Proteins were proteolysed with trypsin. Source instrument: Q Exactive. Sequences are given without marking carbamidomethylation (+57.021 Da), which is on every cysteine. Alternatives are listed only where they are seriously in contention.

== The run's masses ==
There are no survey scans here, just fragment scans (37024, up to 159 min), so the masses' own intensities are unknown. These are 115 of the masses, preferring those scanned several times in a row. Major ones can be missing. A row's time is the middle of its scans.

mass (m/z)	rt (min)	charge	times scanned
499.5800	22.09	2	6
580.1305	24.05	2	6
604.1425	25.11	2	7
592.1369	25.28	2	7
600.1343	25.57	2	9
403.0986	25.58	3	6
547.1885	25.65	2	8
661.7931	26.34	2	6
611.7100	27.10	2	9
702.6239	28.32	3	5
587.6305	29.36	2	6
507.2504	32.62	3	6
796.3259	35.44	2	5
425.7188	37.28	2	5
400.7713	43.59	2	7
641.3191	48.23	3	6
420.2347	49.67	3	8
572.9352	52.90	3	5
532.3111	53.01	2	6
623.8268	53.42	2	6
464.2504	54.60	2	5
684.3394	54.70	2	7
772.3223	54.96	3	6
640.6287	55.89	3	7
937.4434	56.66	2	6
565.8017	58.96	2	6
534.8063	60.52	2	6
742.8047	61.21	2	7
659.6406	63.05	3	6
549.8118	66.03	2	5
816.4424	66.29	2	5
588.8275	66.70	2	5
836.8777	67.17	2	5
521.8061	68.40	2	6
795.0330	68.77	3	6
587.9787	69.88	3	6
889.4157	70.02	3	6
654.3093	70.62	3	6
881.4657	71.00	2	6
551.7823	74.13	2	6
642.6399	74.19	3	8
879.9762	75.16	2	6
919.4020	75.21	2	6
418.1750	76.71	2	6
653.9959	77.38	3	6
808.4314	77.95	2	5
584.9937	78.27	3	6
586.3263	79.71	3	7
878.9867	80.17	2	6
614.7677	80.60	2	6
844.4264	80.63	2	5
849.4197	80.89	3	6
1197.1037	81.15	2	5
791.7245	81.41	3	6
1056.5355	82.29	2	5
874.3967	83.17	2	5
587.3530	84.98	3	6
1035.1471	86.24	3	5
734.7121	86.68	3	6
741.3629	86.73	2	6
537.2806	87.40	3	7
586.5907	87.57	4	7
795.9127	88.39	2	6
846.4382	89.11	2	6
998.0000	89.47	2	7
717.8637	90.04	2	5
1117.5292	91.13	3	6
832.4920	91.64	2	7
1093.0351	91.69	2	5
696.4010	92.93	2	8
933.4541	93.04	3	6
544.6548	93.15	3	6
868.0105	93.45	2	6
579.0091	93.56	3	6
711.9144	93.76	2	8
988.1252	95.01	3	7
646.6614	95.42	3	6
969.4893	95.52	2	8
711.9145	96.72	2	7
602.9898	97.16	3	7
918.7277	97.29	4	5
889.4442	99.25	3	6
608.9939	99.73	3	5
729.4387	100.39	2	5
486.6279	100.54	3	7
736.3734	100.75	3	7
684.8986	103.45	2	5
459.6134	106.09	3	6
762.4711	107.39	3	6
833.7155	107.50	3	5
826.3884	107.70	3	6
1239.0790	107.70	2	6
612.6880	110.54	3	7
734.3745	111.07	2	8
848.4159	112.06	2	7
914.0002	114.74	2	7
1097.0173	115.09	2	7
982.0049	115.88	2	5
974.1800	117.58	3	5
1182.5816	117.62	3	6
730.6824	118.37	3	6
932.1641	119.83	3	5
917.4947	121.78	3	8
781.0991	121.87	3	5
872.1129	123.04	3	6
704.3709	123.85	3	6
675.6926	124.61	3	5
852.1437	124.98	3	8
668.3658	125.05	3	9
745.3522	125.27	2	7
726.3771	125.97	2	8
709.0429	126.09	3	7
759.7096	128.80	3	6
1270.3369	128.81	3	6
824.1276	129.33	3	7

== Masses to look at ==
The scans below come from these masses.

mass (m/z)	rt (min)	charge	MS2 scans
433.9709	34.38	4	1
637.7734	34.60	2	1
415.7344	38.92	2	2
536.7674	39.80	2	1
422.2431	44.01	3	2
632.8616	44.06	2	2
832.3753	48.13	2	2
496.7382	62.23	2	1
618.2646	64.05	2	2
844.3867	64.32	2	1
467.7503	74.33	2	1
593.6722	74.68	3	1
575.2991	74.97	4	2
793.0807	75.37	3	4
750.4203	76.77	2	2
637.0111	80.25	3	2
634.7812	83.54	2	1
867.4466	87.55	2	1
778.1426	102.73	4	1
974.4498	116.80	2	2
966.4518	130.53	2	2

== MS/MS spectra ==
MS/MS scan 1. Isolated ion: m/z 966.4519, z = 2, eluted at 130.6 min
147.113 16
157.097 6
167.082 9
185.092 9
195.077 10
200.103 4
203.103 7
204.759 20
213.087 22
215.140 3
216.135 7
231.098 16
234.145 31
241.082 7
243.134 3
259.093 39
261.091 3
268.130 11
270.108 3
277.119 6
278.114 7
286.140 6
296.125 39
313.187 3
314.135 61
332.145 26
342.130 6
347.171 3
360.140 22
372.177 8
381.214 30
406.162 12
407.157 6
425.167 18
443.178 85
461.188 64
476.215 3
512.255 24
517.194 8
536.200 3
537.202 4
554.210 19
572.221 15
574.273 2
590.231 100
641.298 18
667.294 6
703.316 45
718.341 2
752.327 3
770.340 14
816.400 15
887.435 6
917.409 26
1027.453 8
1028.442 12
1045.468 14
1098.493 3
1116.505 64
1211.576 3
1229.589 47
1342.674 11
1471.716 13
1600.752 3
Fragment ions: 147.113 -> y1 +K; 234.145 -> y2 +S; 381.214 -> y3 +F; 512.255 -> y4 +M; 641.298 -> y5 +E; 770.340 -> y6 +E; 917.409 -> y7 +F; 1045.468 -> y8 +Q; 1116.505 -> y9 +A; 1229.589 -> y10 +L; 1342.674 -> y11 +I; 1471.716 -> y12 +E; 1600.752 -> y13 +E; 231.098 -> b2 +[Acetyl]-ST; 332.145 -> b3 +T; 461.188 -> b4 +E; 590.231 -> b5 +E; 703.316 -> b6 +I; 816.400 -> b7 +L; 887.435 -> b8 +A; 216.135 -> y2-H2O; 752.327 -> y6-H2O; 1027.453 -> y8-H2O; 1028.442 -> y8-NH3; 1098.493 -> y9-H2O; 1211.576 -> y10-H2O; 213.087 -> b2-H2O; 314.135 -> b3-H2O; 443.178 -> b4-H2O; 572.221 -> b5-H2O; 203.103 -> a2; 200.103 -> internal-AQ; 215.140 -> internal-EI-CO; 241.082 -> internal-EE-H2O; 243.134 -> internal-EI; 259.093 -> internal-EE; 261.091 -> internal-EM; 277.119 -> internal-FE; 313.187 -> internal-LAQ; 342.130 -> internal-TEE-H2O; 347.171 -> internal-AQF; 360.140 -> internal-TEE; 372.177 -> internal-EEI; 406.162 -> internal-FEE; 476.215 -> internal-AQFE; 537.202 -> internal-FEEM
Proposed sequence: [Acetyl]-STTEEILAQFEEMFSK, almost certain

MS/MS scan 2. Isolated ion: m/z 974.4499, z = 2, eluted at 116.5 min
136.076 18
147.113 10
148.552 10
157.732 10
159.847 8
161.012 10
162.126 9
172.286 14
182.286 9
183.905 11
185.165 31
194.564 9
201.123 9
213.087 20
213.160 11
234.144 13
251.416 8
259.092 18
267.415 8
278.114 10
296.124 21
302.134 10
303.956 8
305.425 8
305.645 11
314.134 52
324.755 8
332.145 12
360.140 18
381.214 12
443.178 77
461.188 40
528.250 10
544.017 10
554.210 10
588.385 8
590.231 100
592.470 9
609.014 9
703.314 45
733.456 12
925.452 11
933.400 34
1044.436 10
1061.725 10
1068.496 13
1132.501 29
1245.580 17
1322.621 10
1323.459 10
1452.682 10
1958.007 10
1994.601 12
Relative to scan 1, this peptide measures about 16.00 Da heavier. Shared peaks include scan 1's b3, b4, b5, b6, y1, y2 and y3. Moved by the same mass: scan 1's y4 to 528.250, y7 to 933.400, y9 to 1132.501, y10 to 1245.580.
Fragment ions: 147.113 -> y1 +K; 234.144 -> y2 +S; 381.214 -> y3 +F; 528.250 -> y4 +M[Oxidation]; 933.400 -> y7 +FEE; 1132.501 -> y9 +AQ; 1245.580 -> y10 +L; 332.145 -> b3 +[Acetyl]-STT; 461.188 -> b4 +E; 590.231 -> b5 +E; 703.314 -> b6 +I; 1044.436 -> y8-NH3; 1068.496 -> y9-CH4SO; 213.087 -> b2-H2O; 314.134 -> b3-H2O; 443.178 -> b4-H2O; 259.092 -> internal-EE; 360.140 -> internal-TEE
Proposed sequence: [Acetyl]-STTEEILAQFEEM[Oxidation]FSK, almost certain

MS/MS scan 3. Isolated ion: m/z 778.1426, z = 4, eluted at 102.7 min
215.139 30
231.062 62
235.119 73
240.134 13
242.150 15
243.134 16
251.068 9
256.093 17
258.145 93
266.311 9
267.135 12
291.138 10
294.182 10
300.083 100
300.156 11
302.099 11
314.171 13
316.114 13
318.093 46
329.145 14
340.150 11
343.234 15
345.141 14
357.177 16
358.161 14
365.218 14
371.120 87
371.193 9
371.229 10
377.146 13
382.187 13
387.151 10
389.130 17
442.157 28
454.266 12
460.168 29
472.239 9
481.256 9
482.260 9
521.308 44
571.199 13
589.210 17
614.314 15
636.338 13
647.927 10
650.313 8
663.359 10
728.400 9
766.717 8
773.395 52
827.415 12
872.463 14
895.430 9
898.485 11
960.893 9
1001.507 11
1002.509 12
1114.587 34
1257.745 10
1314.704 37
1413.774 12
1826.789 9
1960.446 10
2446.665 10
Fragment ions: 294.182 -> y2 +FK; 365.218 -> y3 +A; 521.308 -> y5 +GV; 636.338 -> y6 +D; 773.395 -> y7 +H; 872.463 -> y8 +V; 1001.507 -> y9 +E; 1114.587 -> y10 +L; 1314.704 -> y12 +SL; 1413.774 -> y13 +V; 231.062 -> b2 +DD; 318.093 -> b3 +S; 389.130 -> b4 +A; 460.168 -> b5 +A; 589.210 -> b6 +E; 300.083 -> b3-H2O; 371.120 -> b4-H2O; 442.157 -> b5-H2O; 571.199 -> b6-H2O; 215.139 -> internal-EL-CO; 235.119 -> internal-PH; 240.134 -> internal-LSG-H2O; 242.150 -> internal-LQ; 243.134 -> internal-EL; 258.145 -> internal-LSG; 314.171 -> internal-AEL; 345.141 -> internal-DSAA; 357.177 -> internal-LQD; 371.229 -> internal-LSGL; 382.187 -> internal-PHF; 481.256 -> internal-PHFV; 1002.509 -> y9 13C
Proposed sequence: DDSAAELSGLLQDPHFVSLLEVHDGVAFK, almost certain

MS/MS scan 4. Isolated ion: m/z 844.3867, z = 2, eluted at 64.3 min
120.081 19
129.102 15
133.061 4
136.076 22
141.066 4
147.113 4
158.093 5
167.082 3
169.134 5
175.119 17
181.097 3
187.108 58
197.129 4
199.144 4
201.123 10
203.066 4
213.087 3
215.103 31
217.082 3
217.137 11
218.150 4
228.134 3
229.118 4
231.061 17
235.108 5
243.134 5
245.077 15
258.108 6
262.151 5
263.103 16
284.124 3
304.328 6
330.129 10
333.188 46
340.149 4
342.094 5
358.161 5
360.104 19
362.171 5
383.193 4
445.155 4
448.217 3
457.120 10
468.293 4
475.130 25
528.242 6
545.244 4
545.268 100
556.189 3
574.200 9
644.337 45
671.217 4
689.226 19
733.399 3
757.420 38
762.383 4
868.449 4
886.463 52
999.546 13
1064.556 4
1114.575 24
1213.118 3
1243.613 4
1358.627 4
Fragment ions: 175.119 -> y1 +R; 262.151 -> y2 +S; 333.188 -> y3 +A; 448.217 -> y4 +D; 545.268 -> y5 +P; 644.337 -> y6 +V; 757.420 -> y7 +I; 886.463 -> y8 +E; 999.546 -> y9 +I; 1114.575 -> y10 +D; 1243.613 -> y11 +E; 215.103 -> b2 +DV; 330.129 -> b3 +D; 445.155 -> b4 +D; 574.200 -> b5 +E; 689.226 -> b6 +D; 158.093 -> y1-NH3; 528.242 -> y5-NH3; 868.449 -> y8-H2O; 556.189 -> b5-H2O; 671.217 -> b6-H2O; 187.108 -> a2; 169.134 -> internal-VP-CO; 197.129 -> internal-VP; 201.123 -> internal-DI-CO; 203.066 -> internal-DD-CO; 213.087 -> internal-PD; 217.082 -> internal-DE-CO; 229.118 -> internal-DI; 231.061 -> internal-DD; 243.134 -> internal-IE; 245.077 -> internal-DE; 284.124 -> internal-PDA; 340.149 -> internal-EDI-H2O; 342.094 -> internal-DDE-H2O; 358.161 -> internal-EDI; 360.104 -> internal-DDE; 383.193 -> internal-VPDA; 475.130 -> internal-DDED
Proposed sequence: DVDDEDIEIVPDASR, almost certain

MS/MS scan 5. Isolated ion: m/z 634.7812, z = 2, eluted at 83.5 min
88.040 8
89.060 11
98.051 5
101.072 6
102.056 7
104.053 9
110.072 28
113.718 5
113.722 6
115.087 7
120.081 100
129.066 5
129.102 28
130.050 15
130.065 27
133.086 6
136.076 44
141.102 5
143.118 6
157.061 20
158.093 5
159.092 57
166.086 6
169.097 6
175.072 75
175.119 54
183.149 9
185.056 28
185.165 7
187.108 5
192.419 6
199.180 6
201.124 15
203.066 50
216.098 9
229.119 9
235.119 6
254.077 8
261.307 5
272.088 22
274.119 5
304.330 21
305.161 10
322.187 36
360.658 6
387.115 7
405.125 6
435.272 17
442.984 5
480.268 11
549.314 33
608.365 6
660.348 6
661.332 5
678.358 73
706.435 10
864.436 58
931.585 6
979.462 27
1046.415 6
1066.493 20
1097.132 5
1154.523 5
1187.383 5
Fragment ions: 175.119 -> y1 +R; 322.187 -> y2 +F; 435.272 -> y3 +I; 549.314 -> y4 +N; 678.358 -> y5 +E; 864.436 -> y6 +W; 979.462 -> y7 +D; 1066.493 -> y8 +S; 203.066 -> b2 +DS; 405.125 -> b4 +SD; 158.093 -> y1-NH3; 305.161 -> y2-NH3; 660.348 -> y5-H2O; 661.332 -> y5-NH3; 185.056 -> b2-H2O; 272.088 -> b3-H2O; 387.115 -> b4-H2O; 88.040 -> a1; 175.072 -> a2; 102.056 -> immonium E; 120.081 -> immonium F; 159.092 -> immonium W
Proposed sequence: DSSDWENIFR, almost certain

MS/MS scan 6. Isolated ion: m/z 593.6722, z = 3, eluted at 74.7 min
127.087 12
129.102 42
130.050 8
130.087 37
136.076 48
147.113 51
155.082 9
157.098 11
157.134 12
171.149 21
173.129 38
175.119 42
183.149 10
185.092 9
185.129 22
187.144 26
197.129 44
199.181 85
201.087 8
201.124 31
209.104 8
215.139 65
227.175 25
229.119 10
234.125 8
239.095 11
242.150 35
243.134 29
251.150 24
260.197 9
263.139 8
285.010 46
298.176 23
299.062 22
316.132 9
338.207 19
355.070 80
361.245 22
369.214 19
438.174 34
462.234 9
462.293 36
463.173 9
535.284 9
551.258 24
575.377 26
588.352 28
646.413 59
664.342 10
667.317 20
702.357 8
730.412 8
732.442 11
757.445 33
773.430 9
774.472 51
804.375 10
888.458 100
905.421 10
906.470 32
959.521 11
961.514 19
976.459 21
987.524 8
Fragment ions: 147.113 -> y1 +K; 260.197 -> y2 +I; 361.245 -> y3 +T; 462.293 -> y4 +T; 575.377 -> y5 +L; 646.413 -> y6 +A; 774.472 -> y7 +Q; 243.134 -> b2 +EL; 906.470 -> b8; 129.102 -> y1-H2O; 130.087 -> y1-NH3; 757.445 -> y7-NH3; 338.207 -> b3-H2O; 588.352 -> b5-H2O; 773.430 -> b7-H2O; 888.458 -> b8-H2O; 987.524 -> b9-H2O; 215.139 -> a2; 438.174 -> internal-HAND
Proposed sequence: ELLLHANDVQALTTIK, almost certain

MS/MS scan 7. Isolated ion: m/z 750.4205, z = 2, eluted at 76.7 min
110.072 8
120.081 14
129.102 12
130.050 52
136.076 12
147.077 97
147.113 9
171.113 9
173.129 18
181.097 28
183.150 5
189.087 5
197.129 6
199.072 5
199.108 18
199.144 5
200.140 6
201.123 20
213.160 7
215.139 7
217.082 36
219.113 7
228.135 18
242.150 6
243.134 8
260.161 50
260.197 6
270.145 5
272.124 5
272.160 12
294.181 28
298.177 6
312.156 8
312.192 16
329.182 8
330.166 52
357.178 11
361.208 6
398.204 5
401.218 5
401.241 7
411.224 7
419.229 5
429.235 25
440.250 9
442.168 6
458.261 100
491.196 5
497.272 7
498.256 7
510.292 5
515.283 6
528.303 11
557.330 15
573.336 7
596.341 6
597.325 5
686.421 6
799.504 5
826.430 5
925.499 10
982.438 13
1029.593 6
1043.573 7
Fragment ions: 147.077 -> y1 +Q; 260.161 -> y2 +L; 361.208 -> y3 +T; 458.261 -> y4 +P; 557.330 -> y5 +V; 217.082 -> b2 +SE; 330.166 -> b3 +I; 429.235 -> b4 +V; 528.303 -> b5 +V; 130.050 -> y1-NH3; 242.150 -> y2-H2O; 243.134 -> y2-NH3; 440.250 -> y4-H2O; 199.072 -> b2-H2O; 312.156 -> b3-H2O; 411.224 -> b4-H2O; 510.292 -> b5-H2O; 826.430 -> b8-H2O; 925.499 -> b9-H2O; 189.087 -> a2; 401.241 -> a4; 171.113 -> internal-PT-CO; 181.097 -> internal-PT-H2O; 197.129 -> internal-VP; 199.108 -> internal-PT; 199.144 -> internal-VV; 200.140 -> internal-VQ-CO; 213.160 -> internal-IV; 215.139 -> internal-TL; 228.135 -> internal-VQ; 294.181 -> internal-PTL-H2O; 298.177 -> internal-VPT; 312.192 -> internal-PTL; 329.182 -> internal-VQT
Proposed sequence: SEIVVQTSVVPTLQ, almost certain

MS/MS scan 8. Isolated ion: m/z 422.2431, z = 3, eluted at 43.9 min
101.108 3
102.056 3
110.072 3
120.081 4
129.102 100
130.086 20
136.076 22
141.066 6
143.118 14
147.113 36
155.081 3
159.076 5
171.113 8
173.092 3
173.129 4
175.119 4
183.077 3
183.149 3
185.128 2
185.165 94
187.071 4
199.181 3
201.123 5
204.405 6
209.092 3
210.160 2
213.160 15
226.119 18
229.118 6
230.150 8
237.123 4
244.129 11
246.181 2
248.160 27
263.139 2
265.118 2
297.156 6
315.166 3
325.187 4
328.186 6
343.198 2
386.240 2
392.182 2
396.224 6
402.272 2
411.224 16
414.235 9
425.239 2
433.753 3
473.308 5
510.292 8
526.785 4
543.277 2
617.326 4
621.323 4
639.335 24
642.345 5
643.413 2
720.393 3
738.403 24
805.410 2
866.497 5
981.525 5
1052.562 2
Fragment ions: 147.113 -> y1 +K; 248.160 -> y2 +T; 411.224 -> y3 +Y; 510.292 -> y4 +V; 639.335 -> y5 +E; 738.403 -> y6 +V; 866.497 -> y7 +K; 433.753 -> y7^2; 981.525 -> y8 +D; 1052.562 -> y9 +A; 526.785 -> y9^2; 213.160 -> b2 +LV; 129.102 -> y1-H2O; 130.086 -> y1-NH3; 230.150 -> y2-H2O; 621.323 -> y5-H2O; 720.393 -> y6-H2O; 425.239 -> y7-NH3^2; 185.165 -> a2; 143.118 -> internal-VA-CO; 159.076 -> internal-AD-CO; 171.113 -> internal-VA; 187.071 -> internal-AD; 201.123 -> internal-VE-CO; 229.118 -> internal-VE; 237.123 -> internal-YT-CO; 244.129 -> internal-DK; 263.139 -> internal-VY; 265.118 -> internal-YT; 315.166 -> internal-ADK; 328.186 -> internal-VEV; 343.198 -> internal-DKV; 392.182 -> internal-EVY; 414.235 -> internal-VADK; 101.108 -> immonium K; 102.056 -> immonium E; 136.076 -> immonium Y
Proposed sequence: LVADKVEVYTK, almost certain

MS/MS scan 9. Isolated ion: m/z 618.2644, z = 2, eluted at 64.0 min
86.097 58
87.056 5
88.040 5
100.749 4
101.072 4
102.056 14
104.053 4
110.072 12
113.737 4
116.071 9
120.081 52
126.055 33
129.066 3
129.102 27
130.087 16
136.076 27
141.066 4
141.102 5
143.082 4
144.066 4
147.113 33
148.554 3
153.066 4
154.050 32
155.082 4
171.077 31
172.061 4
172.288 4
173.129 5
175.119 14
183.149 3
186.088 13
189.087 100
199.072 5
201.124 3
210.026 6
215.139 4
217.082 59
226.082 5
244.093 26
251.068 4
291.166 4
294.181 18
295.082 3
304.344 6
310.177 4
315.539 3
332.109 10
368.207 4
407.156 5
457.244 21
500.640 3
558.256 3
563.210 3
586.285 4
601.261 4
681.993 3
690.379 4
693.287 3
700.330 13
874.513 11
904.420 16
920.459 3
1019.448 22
Fragment ions: 147.113 -> y1 +K; 294.181 -> y2 +F; 457.244 -> y3 +Y; 586.285 -> y4 +E; 700.330 -> y5 +N; 904.420 -> y7 +GF; 1019.448 -> y8 +D; 217.082 -> b2 +SE; 332.109 -> b3 +D; 129.102 -> y1-H2O; 130.087 -> y1-NH3; 199.072 -> b2-H2O; 189.087 -> a2; 226.082 -> internal-NE-H2O; 244.093 -> internal-NE; 407.156 -> internal-NEY; 87.056 -> immonium N; 88.040 -> immonium D; 102.056 -> immonium E; 120.081 -> immonium F; 136.076 -> immonium Y
Proposed sequence: SEDGFNEYFK, almost certain

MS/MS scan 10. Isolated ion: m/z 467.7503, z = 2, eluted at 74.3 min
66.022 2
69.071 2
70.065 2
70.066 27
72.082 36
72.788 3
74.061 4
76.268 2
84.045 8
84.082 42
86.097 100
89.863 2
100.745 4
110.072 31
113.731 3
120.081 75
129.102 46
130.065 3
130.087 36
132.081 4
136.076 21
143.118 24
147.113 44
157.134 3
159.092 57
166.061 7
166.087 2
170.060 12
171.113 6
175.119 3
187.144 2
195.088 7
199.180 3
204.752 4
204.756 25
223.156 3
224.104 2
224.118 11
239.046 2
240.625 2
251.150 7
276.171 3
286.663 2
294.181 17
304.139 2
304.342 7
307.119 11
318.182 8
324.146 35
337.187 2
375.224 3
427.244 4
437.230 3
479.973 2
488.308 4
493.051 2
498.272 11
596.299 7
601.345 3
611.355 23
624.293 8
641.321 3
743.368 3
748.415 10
Fragment ions: 147.113 -> y1 +K; 294.181 -> y2 +F; 498.272 -> y4 +GF; 611.355 -> y5 +L; 748.415 -> y6 +H; 324.146 -> b2 +WH; 437.230 -> b3 +L; 641.321 -> b5 +GF; 129.102 -> y1-H2O; 130.087 -> y1-NH3; 276.171 -> y2-H2O; 143.118 -> internal-LG-CO; 171.113 -> internal-LG; 223.156 -> internal-HL-CO; 251.150 -> internal-HL; 318.182 -> internal-LGF; 84.082 -> immonium K-NH3; 86.097 -> immonium L/I; 110.072 -> immonium H; 120.081 -> immonium F; 159.092 -> immonium W
Proposed sequence: WHLGFFK, almost certain

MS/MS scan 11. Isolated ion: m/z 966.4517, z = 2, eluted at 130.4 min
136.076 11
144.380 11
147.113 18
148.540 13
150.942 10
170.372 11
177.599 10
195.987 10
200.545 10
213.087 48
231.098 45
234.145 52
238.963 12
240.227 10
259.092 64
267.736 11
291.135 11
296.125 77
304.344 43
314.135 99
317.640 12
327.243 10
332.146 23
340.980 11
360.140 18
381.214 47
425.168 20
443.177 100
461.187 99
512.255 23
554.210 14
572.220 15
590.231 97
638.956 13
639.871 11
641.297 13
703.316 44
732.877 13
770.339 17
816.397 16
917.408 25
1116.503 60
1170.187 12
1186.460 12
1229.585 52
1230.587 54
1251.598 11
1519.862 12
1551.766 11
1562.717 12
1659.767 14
Same precursor as scan 1 and at about the same time. Shared peaks include that scan's y2, y3, y4, y5, y6, y7, y9 and y10.
Fragment ions: 147.113 -> y1 +K; 234.145 -> y2 +S; 381.214 -> y3 +F; 512.255 -> y4 +M; 641.297 -> y5 +E; 770.339 -> y6 +E; 917.408 -> y7 +F; 1116.503 -> y9 +AQ; 1229.585 -> y10 +L; 231.098 -> b2 +[Acetyl]-ST; 332.146 -> b3 +T; 461.187 -> b4 +E; 590.231 -> b5 +E; 703.316 -> b6 +I; 816.397 -> b7 +L; 213.087 -> b2-H2O; 314.135 -> b3-H2O; 443.177 -> b4-H2O; 572.220 -> b5-H2O; 259.092 -> internal-EE; 360.140 -> internal-TEE; 1230.587 -> y10 13C
Proposed sequence: [Acetyl]-STTEEILAQFEEMFSK, almost certain

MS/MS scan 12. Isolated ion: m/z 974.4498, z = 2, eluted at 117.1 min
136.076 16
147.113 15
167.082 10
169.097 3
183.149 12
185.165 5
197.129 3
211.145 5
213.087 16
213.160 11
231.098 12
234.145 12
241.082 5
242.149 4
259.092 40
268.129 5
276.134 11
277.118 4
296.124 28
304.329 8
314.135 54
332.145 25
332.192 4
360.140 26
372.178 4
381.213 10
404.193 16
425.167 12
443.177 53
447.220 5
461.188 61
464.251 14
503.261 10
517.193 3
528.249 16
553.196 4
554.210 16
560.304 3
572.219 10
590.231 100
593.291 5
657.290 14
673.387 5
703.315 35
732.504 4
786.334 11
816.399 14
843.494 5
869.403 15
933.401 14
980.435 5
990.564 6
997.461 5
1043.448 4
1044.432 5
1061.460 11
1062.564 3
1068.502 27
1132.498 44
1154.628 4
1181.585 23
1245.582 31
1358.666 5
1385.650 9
Same precursor as scan 2. Recurring here: that scan's b6, y1, y2, y3, y4, y7, y9 and y10.
Fragment ions: 147.113 -> y1 +K; 234.145 -> y2 +S; 381.213 -> y3 +F; 528.249 -> y4 +M[Oxidation]; 657.290 -> y5 +E; 786.334 -> y6 +E; 933.401 -> y7 +F; 1061.460 -> y8 +Q; 1132.498 -> y9 +A; 1245.582 -> y10 +L; 1358.666 -> y11 +I; 231.098 -> b2 +[Acetyl]-ST; 332.145 -> b3 +T; 461.188 -> b4 +E; 590.231 -> b5 +E; 703.315 -> b6 +I; 816.399 -> b7 +L; 464.251 -> y4-CH4SO; 593.291 -> y5-CH4SO; 869.403 -> y7-CH4SO; 997.461 -> y8-CH4SO; 1043.448 -> y8-H2O; 1044.432 -> y8-NH3; 1068.502 -> y9-CH4SO; 1181.585 -> y10-CH4SO; 213.087 -> b2-H2O; 314.135 -> b3-H2O; 443.177 -> b4-H2O; 572.219 -> b5-H2O; 241.082 -> internal-EE-H2O; 259.092 -> internal-EE; 277.118 -> internal-FE; 360.140 -> internal-TEE; 372.178 -> internal-EEI; 553.196 -> internal-FEEM[Oxidation]
Proposed sequence: [Acetyl]-STTEEILAQFEEM[Oxidation]FSK, almost certain
Further peaks fit a co-eluting peptide: FQQVPSQQGQTSPLLQYFGILLDQGK (3+), giving 276.134 -> b2; 332.192 -> y3; 404.193 -> b3; 447.220 -> y4; 503.261 -> b4; 560.304 -> y5; 673.387 -> y6; 843.494 -> y8; 990.564 -> y9

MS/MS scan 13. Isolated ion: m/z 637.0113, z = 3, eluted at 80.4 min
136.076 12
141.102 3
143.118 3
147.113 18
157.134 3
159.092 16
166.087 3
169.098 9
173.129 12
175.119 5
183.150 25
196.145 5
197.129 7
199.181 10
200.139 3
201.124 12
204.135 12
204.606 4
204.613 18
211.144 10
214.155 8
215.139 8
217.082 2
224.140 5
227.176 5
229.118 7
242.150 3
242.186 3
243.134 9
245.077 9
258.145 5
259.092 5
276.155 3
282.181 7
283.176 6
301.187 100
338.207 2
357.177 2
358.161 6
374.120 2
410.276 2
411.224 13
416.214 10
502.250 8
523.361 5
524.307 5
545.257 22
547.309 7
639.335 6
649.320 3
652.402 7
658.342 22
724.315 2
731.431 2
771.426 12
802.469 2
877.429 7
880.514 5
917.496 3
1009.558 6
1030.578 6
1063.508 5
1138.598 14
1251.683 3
Fragment ions: 147.113 -> y1 +K; 204.135 -> y2 +G; 301.187 -> y3 +P; 416.214 -> y4 +D; 545.257 -> y5 +E; 658.342 -> y6 +I; 771.426 -> y7 +L; 242.186 -> b2 +KL; 410.276 -> b4 +PA; 523.361 -> b5 +L; 652.402 -> b6 +E; 880.514 -> b8 +LD; 1009.558 -> b9 +E; 1138.598 -> b10 +E; 1251.683 -> b11 +L; 283.176 -> y3-H2O; 197.129 -> b4-NH3^2; 141.102 -> internal-PA-CO; 169.098 -> internal-PA; 183.150 -> internal-LP-CO; 199.181 -> internal-LI-CO; 201.124 -> internal-LD-CO; 211.144 -> internal-LP; 215.139 -> internal-LE-CO; 217.082 -> internal-DE-CO; 227.176 -> internal-LI; 229.118 -> internal-LD; 243.134 -> internal-LE; 245.077 -> internal-DE; 259.092 -> internal-EE; 282.181 -> internal-LPA; 358.161 -> internal-ELD; 374.120 -> internal-DEE; 411.224 -> internal-PALE; 524.307 -> internal-PALEL; 639.335 -> internal-PALELD
Proposed sequence: KLPALELDEELIEDPGK, almost certain

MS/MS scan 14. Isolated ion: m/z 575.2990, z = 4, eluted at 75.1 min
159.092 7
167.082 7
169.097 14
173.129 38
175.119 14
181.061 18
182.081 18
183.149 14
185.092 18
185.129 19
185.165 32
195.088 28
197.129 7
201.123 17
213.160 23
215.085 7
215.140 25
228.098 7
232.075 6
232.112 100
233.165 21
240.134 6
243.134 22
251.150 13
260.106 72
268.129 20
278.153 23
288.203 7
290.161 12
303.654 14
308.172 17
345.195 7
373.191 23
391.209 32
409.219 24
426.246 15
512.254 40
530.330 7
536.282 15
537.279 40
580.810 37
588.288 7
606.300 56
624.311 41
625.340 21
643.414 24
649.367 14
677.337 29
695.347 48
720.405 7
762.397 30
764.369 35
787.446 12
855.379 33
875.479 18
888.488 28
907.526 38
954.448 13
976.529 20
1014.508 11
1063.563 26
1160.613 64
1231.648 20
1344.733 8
Fragment ions: 278.153 -> y2 +MK; 512.254 -> y4 +SF; 625.340 -> y5 +I; 762.397 -> y6 +H; 875.479 -> y7 +L; 976.529 -> y8 +T; 1063.563 -> y9 +S; 1160.613 -> y10 +P; 580.810 -> y10^2; 1231.648 -> y11 +A; 1344.733 -> y12 +I; 195.088 -> b2 +HG; 308.172 -> b3 +L; 409.219 -> b4 +T; 537.279 -> b5 +Q; 624.311 -> b6 +S; 695.347 -> b7 +A; 855.379 -> b8 +C; 954.448 -> b9 +V; 373.191 -> y6-NH3^2; 290.161 -> b3-H2O; 391.209 -> b4-H2O; 606.300 -> b6-H2O; 303.654 -> b6-H2O^2; 677.337 -> b7-H2O; 167.082 -> internal-PS-H2O; 169.097 -> internal-AP; 173.129 -> internal-IS-CO; 185.092 -> internal-PS; 185.129 -> internal-IA; 185.165 -> internal-VI-CO; 197.129 -> internal-LT-H2O; 201.123 -> internal-IS; 213.160 -> internal-VI; 215.140 -> internal-LT; 232.075 -> internal-AC; 232.112 -> internal-CV-CO; 251.150 -> internal-LH; 260.106 -> internal-CV; 536.282 -> internal-PSTLH; 649.367 -> internal-PSTLHI
Proposed sequence: HGLTQSACVIAPSTLHISFMK, almost certain

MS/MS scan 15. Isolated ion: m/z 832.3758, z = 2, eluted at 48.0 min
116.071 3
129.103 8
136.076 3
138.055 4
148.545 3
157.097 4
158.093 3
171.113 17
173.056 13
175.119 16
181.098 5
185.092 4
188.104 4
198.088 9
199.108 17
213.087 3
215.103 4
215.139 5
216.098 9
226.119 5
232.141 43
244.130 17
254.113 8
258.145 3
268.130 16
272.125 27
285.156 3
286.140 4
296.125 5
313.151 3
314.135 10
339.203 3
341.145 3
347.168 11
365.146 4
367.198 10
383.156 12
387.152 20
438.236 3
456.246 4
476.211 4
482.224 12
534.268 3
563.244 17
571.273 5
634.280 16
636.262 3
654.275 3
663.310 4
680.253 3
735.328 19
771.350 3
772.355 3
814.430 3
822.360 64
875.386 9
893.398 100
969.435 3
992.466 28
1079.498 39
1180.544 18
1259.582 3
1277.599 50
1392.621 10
Fragment ions: 175.119 -> y1 +R; 232.141 -> y2 +G; 347.168 -> y3 +D; 476.211 -> y4 +E; 563.244 -> y5 +S; 634.280 -> y6 +A; 735.328 -> y7 +T; 822.360 -> y8 +S; 893.398 -> y9 +A; 992.466 -> y10 +V; 1079.498 -> y11 +S; 1180.544 -> y12 +T; 1277.599 -> y13 +P; 1392.621 -> y14 +D; 173.056 -> b2 +DG; 272.125 -> b3 +V; 387.152 -> b4 +D; 771.350 -> b8; 158.093 -> y1-NH3; 875.386 -> y9-H2O; 1259.582 -> y13-H2O; 254.113 -> b3-H2O; 654.275 -> b7-H2O; 244.130 -> a3; 129.103 -> internal-GV-CO; 157.097 -> internal-GV; 171.113 -> internal-VA; 181.098 -> internal-PT-H2O; 185.092 -> internal-DP-CO; 199.108 -> internal-PT; 213.087 -> internal-DP; 215.103 -> internal-VD; 258.145 -> internal-SVA; 268.130 -> internal-PTS-H2O; 286.140 -> internal-PTS; 296.125 -> internal-DPT-H2O; 314.135 -> internal-DPT; 456.246 -> internal-PTSVA
Proposed sequence: DGVDPTSVASTASEDGR, almost certain

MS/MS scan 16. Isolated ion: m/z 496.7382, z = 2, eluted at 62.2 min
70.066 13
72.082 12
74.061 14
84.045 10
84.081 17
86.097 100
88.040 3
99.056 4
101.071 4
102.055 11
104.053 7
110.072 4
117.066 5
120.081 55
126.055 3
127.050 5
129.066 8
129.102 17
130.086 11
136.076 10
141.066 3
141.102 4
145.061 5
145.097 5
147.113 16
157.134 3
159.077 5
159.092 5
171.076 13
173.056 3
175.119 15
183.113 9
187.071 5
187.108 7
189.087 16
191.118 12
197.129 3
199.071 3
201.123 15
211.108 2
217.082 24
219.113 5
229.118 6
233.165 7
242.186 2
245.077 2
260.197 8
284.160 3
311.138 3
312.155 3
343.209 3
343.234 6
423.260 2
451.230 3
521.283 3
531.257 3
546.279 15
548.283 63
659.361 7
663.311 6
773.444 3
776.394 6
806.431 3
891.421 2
Fragment ions: 175.119 -> y1 +R; 451.230 -> y3 +FE; 548.283 -> y4 +P; 663.311 -> y5 +D; 776.394 -> y6 +L; 891.421 -> y7 +D; 217.082 -> b2 +TD; 531.257 -> y4-NH3; 199.071 -> b2-H2O; 312.155 -> b3-H2O; 74.061 -> a1; 189.087 -> a2; 201.123 -> internal-DL-CO; 229.118 -> internal-DL; 70.066 -> immonium P; 84.045 -> immonium E-H2O; 86.097 -> immonium L/I; 88.040 -> immonium D; 102.055 -> immonium E; 120.081 -> immonium F
Proposed sequence: TDLDPFER, almost certain

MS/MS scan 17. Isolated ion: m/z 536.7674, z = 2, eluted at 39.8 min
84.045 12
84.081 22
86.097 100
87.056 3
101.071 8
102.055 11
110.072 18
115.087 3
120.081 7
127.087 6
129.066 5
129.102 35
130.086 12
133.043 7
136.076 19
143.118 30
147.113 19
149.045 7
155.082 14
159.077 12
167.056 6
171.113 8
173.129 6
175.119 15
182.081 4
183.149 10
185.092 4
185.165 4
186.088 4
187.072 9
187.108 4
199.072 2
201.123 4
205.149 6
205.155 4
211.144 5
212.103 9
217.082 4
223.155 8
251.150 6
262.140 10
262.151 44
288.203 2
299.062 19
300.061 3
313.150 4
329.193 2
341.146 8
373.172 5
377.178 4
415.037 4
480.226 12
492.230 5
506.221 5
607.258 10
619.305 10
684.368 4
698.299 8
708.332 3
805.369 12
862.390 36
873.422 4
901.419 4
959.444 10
Fragment ions: 175.119 -> y1 +R; 262.151 -> y2 +S; 377.178 -> y3 +D; 506.221 -> y4 +E; 619.305 -> y5 +L; 805.369 -> y7 +GE; 862.390 -> y8 +G; 959.444 -> y9 +P; 480.226 -> y9^2; 211.144 -> b2 +IP; 183.149 -> a2; 212.103 -> internal-PGG; 341.146 -> internal-PGGE; 84.045 -> immonium E-H2O; 86.097 -> immonium L/I; 102.055 -> immonium E
Proposed sequence: IPGGELEDSR, almost certain

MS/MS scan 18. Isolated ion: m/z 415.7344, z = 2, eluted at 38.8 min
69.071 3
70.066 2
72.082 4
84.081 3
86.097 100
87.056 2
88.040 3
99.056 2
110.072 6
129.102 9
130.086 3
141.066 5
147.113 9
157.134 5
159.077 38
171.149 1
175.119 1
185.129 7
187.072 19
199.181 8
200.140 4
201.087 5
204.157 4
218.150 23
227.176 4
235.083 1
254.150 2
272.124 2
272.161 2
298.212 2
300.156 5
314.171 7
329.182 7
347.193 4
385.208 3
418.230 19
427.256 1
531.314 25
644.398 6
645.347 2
Fragment ions: 147.113 -> y1 +K; 218.150 -> y2 +A; 347.193 -> y3 +E; 418.230 -> y4 +A; 531.314 -> y5 +L; 644.398 -> y6 +I; 187.072 -> b2 +DA; 300.156 -> b3 +I; 129.102 -> y1-H2O; 130.086 -> y1-NH3; 200.140 -> y2-H2O; 329.182 -> y3-H2O; 88.040 -> a1; 159.077 -> a2; 272.161 -> a3; 157.134 -> internal-AI-CO; 185.129 -> internal-AI; 199.181 -> internal-IL-CO; 201.087 -> internal-AE; 227.176 -> internal-IL; 272.124 -> internal-AEA; 298.212 -> internal-AIL; 314.171 -> internal-LAE; 385.208 -> internal-LAEA; 427.256 -> internal-ILAE; 84.081 -> immonium K-NH3; 86.097 -> immonium L/I
Proposed sequence: DAILAEAK, highly likely

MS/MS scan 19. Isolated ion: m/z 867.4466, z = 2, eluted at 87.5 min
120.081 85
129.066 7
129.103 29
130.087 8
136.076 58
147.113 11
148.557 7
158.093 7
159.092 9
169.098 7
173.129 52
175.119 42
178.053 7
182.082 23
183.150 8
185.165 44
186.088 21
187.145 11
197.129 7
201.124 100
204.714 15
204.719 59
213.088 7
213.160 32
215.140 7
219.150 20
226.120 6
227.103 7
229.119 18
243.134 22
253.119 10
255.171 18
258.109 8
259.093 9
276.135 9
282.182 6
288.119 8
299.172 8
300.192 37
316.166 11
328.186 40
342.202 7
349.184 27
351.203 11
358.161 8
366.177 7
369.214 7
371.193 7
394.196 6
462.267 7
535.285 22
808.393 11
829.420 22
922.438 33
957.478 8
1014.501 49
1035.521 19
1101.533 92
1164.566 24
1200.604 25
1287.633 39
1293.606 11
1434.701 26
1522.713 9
Fragment ions: 175.119 -> y1 +R; 349.184 -> y3 +SS; 462.267 -> y4 +L; 829.420 -> y7 +GFY; 957.478 -> y8 +Q; 1014.501 -> y9 +G; 1101.533 -> y10 +S; 1200.604 -> y11 +V; 1287.633 -> y12 +S; 1434.701 -> y13 +F; 201.124 -> b2 +SL; 300.192 -> b3 +V; 158.093 -> y1-NH3; 282.182 -> b3-H2O; 173.129 -> a2; 185.165 -> internal-LV-CO; 186.088 -> internal-GQ; 213.160 -> internal-LV; 120.081 -> immonium F; 136.076 -> immonium Y
Proposed sequence: SLVFSVSGQGFYLSSR, almost certain

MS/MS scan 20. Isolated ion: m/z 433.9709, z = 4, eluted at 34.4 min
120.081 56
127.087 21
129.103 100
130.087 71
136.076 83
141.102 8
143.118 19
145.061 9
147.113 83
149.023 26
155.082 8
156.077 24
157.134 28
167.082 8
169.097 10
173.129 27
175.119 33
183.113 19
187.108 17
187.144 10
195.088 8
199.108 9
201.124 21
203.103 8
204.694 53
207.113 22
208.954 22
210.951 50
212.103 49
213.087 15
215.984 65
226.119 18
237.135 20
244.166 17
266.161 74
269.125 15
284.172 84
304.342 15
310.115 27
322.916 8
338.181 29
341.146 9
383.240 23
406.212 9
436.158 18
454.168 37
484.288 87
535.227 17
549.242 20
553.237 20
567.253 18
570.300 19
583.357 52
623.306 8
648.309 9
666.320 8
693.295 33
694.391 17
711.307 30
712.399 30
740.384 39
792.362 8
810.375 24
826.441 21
Fragment ions: 147.113 -> y1 +K; 284.172 -> y2 +H; 383.240 -> y3 +V; 484.288 -> y4 +T; 583.357 -> y5 +V; 712.399 -> y6 +E; 826.441 -> y7 +N; 553.237 -> b6; 666.320 -> b7 +I; 810.375 -> b9 +SG; 129.103 -> y1-H2O; 130.087 -> y1-NH3; 266.161 -> y2-H2O; 694.391 -> y6-H2O; 535.227 -> b6-H2O; 648.309 -> b7-H2O; 792.362 -> b9-H2O; 187.108 -> a2; 269.125 -> internal-GPN; 310.115 -> internal-DGH; 338.181 -> internal-TVH; 341.146 -> internal-PNE
Proposed sequence: VDGHGSISGPNEVTVHK, almost certain

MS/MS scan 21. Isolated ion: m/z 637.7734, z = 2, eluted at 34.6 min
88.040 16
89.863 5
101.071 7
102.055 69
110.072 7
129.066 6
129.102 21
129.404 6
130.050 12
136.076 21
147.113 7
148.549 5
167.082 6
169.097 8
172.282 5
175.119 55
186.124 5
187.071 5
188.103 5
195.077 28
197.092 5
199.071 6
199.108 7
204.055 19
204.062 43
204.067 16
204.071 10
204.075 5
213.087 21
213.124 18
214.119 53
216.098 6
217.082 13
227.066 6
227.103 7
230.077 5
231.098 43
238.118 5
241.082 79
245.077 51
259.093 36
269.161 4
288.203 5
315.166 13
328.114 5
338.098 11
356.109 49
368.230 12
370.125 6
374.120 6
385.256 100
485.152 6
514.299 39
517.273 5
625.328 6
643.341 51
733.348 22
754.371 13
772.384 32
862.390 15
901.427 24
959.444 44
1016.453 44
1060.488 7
Fragment ions: 175.119 -> y1 +R; 288.203 -> y2 +L; 385.256 -> y3 +P; 514.299 -> y4 +E; 643.341 -> y5 +E; 772.384 -> y6 +E; 901.427 -> y7 +E; 1016.453 -> y8 +D; 259.093 -> b2 +EE; 374.120 -> b3 +D; 368.230 -> y3-NH3; 625.328 -> y5-H2O; 754.371 -> y6-H2O; 241.082 -> b2-H2O; 356.109 -> b3-H2O; 485.152 -> b4-H2O; 102.055 -> a1; 231.098 -> a2; 199.108 -> internal-EP-CO; 217.082 -> internal-ED-CO; 227.066 -> internal-ED-H2O; 227.103 -> internal-EP; 245.077 -> internal-ED; 88.040 -> immonium D
Proposed sequence: EEDEEEEPLR, almost certain

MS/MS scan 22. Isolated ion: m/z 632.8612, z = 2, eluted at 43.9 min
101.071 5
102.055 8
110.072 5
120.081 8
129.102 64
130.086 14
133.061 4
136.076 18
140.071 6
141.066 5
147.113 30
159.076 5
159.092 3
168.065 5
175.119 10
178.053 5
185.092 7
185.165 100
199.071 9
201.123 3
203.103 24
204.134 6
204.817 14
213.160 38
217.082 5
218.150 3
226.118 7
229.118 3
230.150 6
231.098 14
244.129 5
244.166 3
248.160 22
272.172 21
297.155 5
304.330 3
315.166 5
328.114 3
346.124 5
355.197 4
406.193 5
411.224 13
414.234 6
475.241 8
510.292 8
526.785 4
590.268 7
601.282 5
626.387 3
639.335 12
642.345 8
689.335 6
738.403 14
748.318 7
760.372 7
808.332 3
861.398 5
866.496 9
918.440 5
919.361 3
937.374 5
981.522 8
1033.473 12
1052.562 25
The same neutral mass as scan 8, in a different charge state and at about the same time. The peaks in common include scan 8's y3, y4, y5, y6, y7, y8, y9 and y9^2.
Fragment ions: 147.113 -> y1 +K; 248.160 -> y2 +T; 411.224 -> y3 +Y; 510.292 -> y4 +V; 639.335 -> y5 +E; 738.403 -> y6 +V; 866.496 -> y7 +K; 981.522 -> y8 +D; 1052.562 -> y9 +A; 526.785 -> y9^2; 213.160 -> b2 +LV; 626.387 -> b6; 129.102 -> y1-H2O; 130.086 -> y1-NH3; 230.150 -> y2-H2O; 185.165 -> a2; 201.123 -> internal-VE-CO; 229.118 -> internal-VE; 244.129 -> internal-DK; 315.166 -> internal-ADK; 414.234 -> internal-VADK; 102.055 -> immonium E; 136.076 -> immonium Y
Proposed sequence: LVADKVEVYTK, almost certain

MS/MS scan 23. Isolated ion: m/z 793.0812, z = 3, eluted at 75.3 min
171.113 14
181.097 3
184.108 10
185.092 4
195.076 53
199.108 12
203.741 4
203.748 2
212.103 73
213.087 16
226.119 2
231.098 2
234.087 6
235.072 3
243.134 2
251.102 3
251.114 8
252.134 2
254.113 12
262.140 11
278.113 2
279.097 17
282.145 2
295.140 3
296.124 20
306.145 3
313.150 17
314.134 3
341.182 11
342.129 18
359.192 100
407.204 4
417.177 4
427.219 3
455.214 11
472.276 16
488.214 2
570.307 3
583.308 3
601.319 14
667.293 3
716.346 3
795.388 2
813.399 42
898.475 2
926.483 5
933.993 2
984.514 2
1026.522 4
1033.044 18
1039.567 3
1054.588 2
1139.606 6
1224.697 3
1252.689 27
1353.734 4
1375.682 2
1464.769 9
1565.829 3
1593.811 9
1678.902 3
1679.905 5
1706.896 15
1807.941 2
Fragment ions: 262.140 -> y2 +DK; 359.192 -> y3 +P; 472.276 -> y4 +L; 601.319 -> y5 +E; 716.346 -> y6 +D; 813.399 -> y7 +P; 407.204 -> y7^2; 926.483 -> y8 +L; 1039.567 -> y9 +L; 898.475 -> y15^2; 933.993 -> y16^2 +A; 984.514 -> y17^2 +T; 1033.044 -> y18^2 +P; 212.103 -> b2 +NP; 313.150 -> b3 +T; 341.182 -> y3-H2O; 583.308 -> y5-H2O; 795.388 -> y7-H2O; 195.076 -> b2-NH3; 295.140 -> b3-H2O; 296.124 -> b3-NH3; 184.108 -> a2; 171.113 -> internal-PT-CO; 181.097 -> internal-PT-H2O; 185.092 -> internal-PD-CO; 199.108 -> internal-PT; 213.087 -> internal-PD; 243.134 -> internal-EL; 342.129 -> internal-PDE; 455.214 -> internal-LPDE; 667.293 -> internal-PDELPD
Proposed sequence: NPTPTAQTLREELLPDELPDK, almost certain

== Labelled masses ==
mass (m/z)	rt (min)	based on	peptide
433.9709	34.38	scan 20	VDGHGSISGPNEVTVHK
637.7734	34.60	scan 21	EEDEEEEPLR
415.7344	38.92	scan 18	DAILAEAK
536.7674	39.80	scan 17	IPGGELEDSR
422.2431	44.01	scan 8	LVADKVEVYTK
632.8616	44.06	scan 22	LVADKVEVYTK
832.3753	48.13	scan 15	DGVDPTSVASTASEDGR
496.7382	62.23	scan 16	TDLDPFER
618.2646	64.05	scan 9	SEDGFNEYFK
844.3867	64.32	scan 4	DVDDEDIEIVPDASR
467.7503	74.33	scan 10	WHLGFFK
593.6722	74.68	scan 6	ELLLHANDVQALTTIK
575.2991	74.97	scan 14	HGLTQSACVIAPSTLHISFMK
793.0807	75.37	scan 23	NPTPTAQTLREELLPDELPDK
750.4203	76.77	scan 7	SEIVVQTSVVPTLQ
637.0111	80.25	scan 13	KLPALELDEELIEDPGK
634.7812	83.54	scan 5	DSSDWENIFR
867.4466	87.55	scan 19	SLVFSVSGQGFYLSSR
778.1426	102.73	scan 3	DDSAAELSGLLQDPHFVSLLEVHDGVAFK
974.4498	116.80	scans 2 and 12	[Acetyl]-STTEEILAQFEEM[Oxidation]FSK
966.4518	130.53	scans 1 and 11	[Acetyl]-STTEEILAQFEEMFSK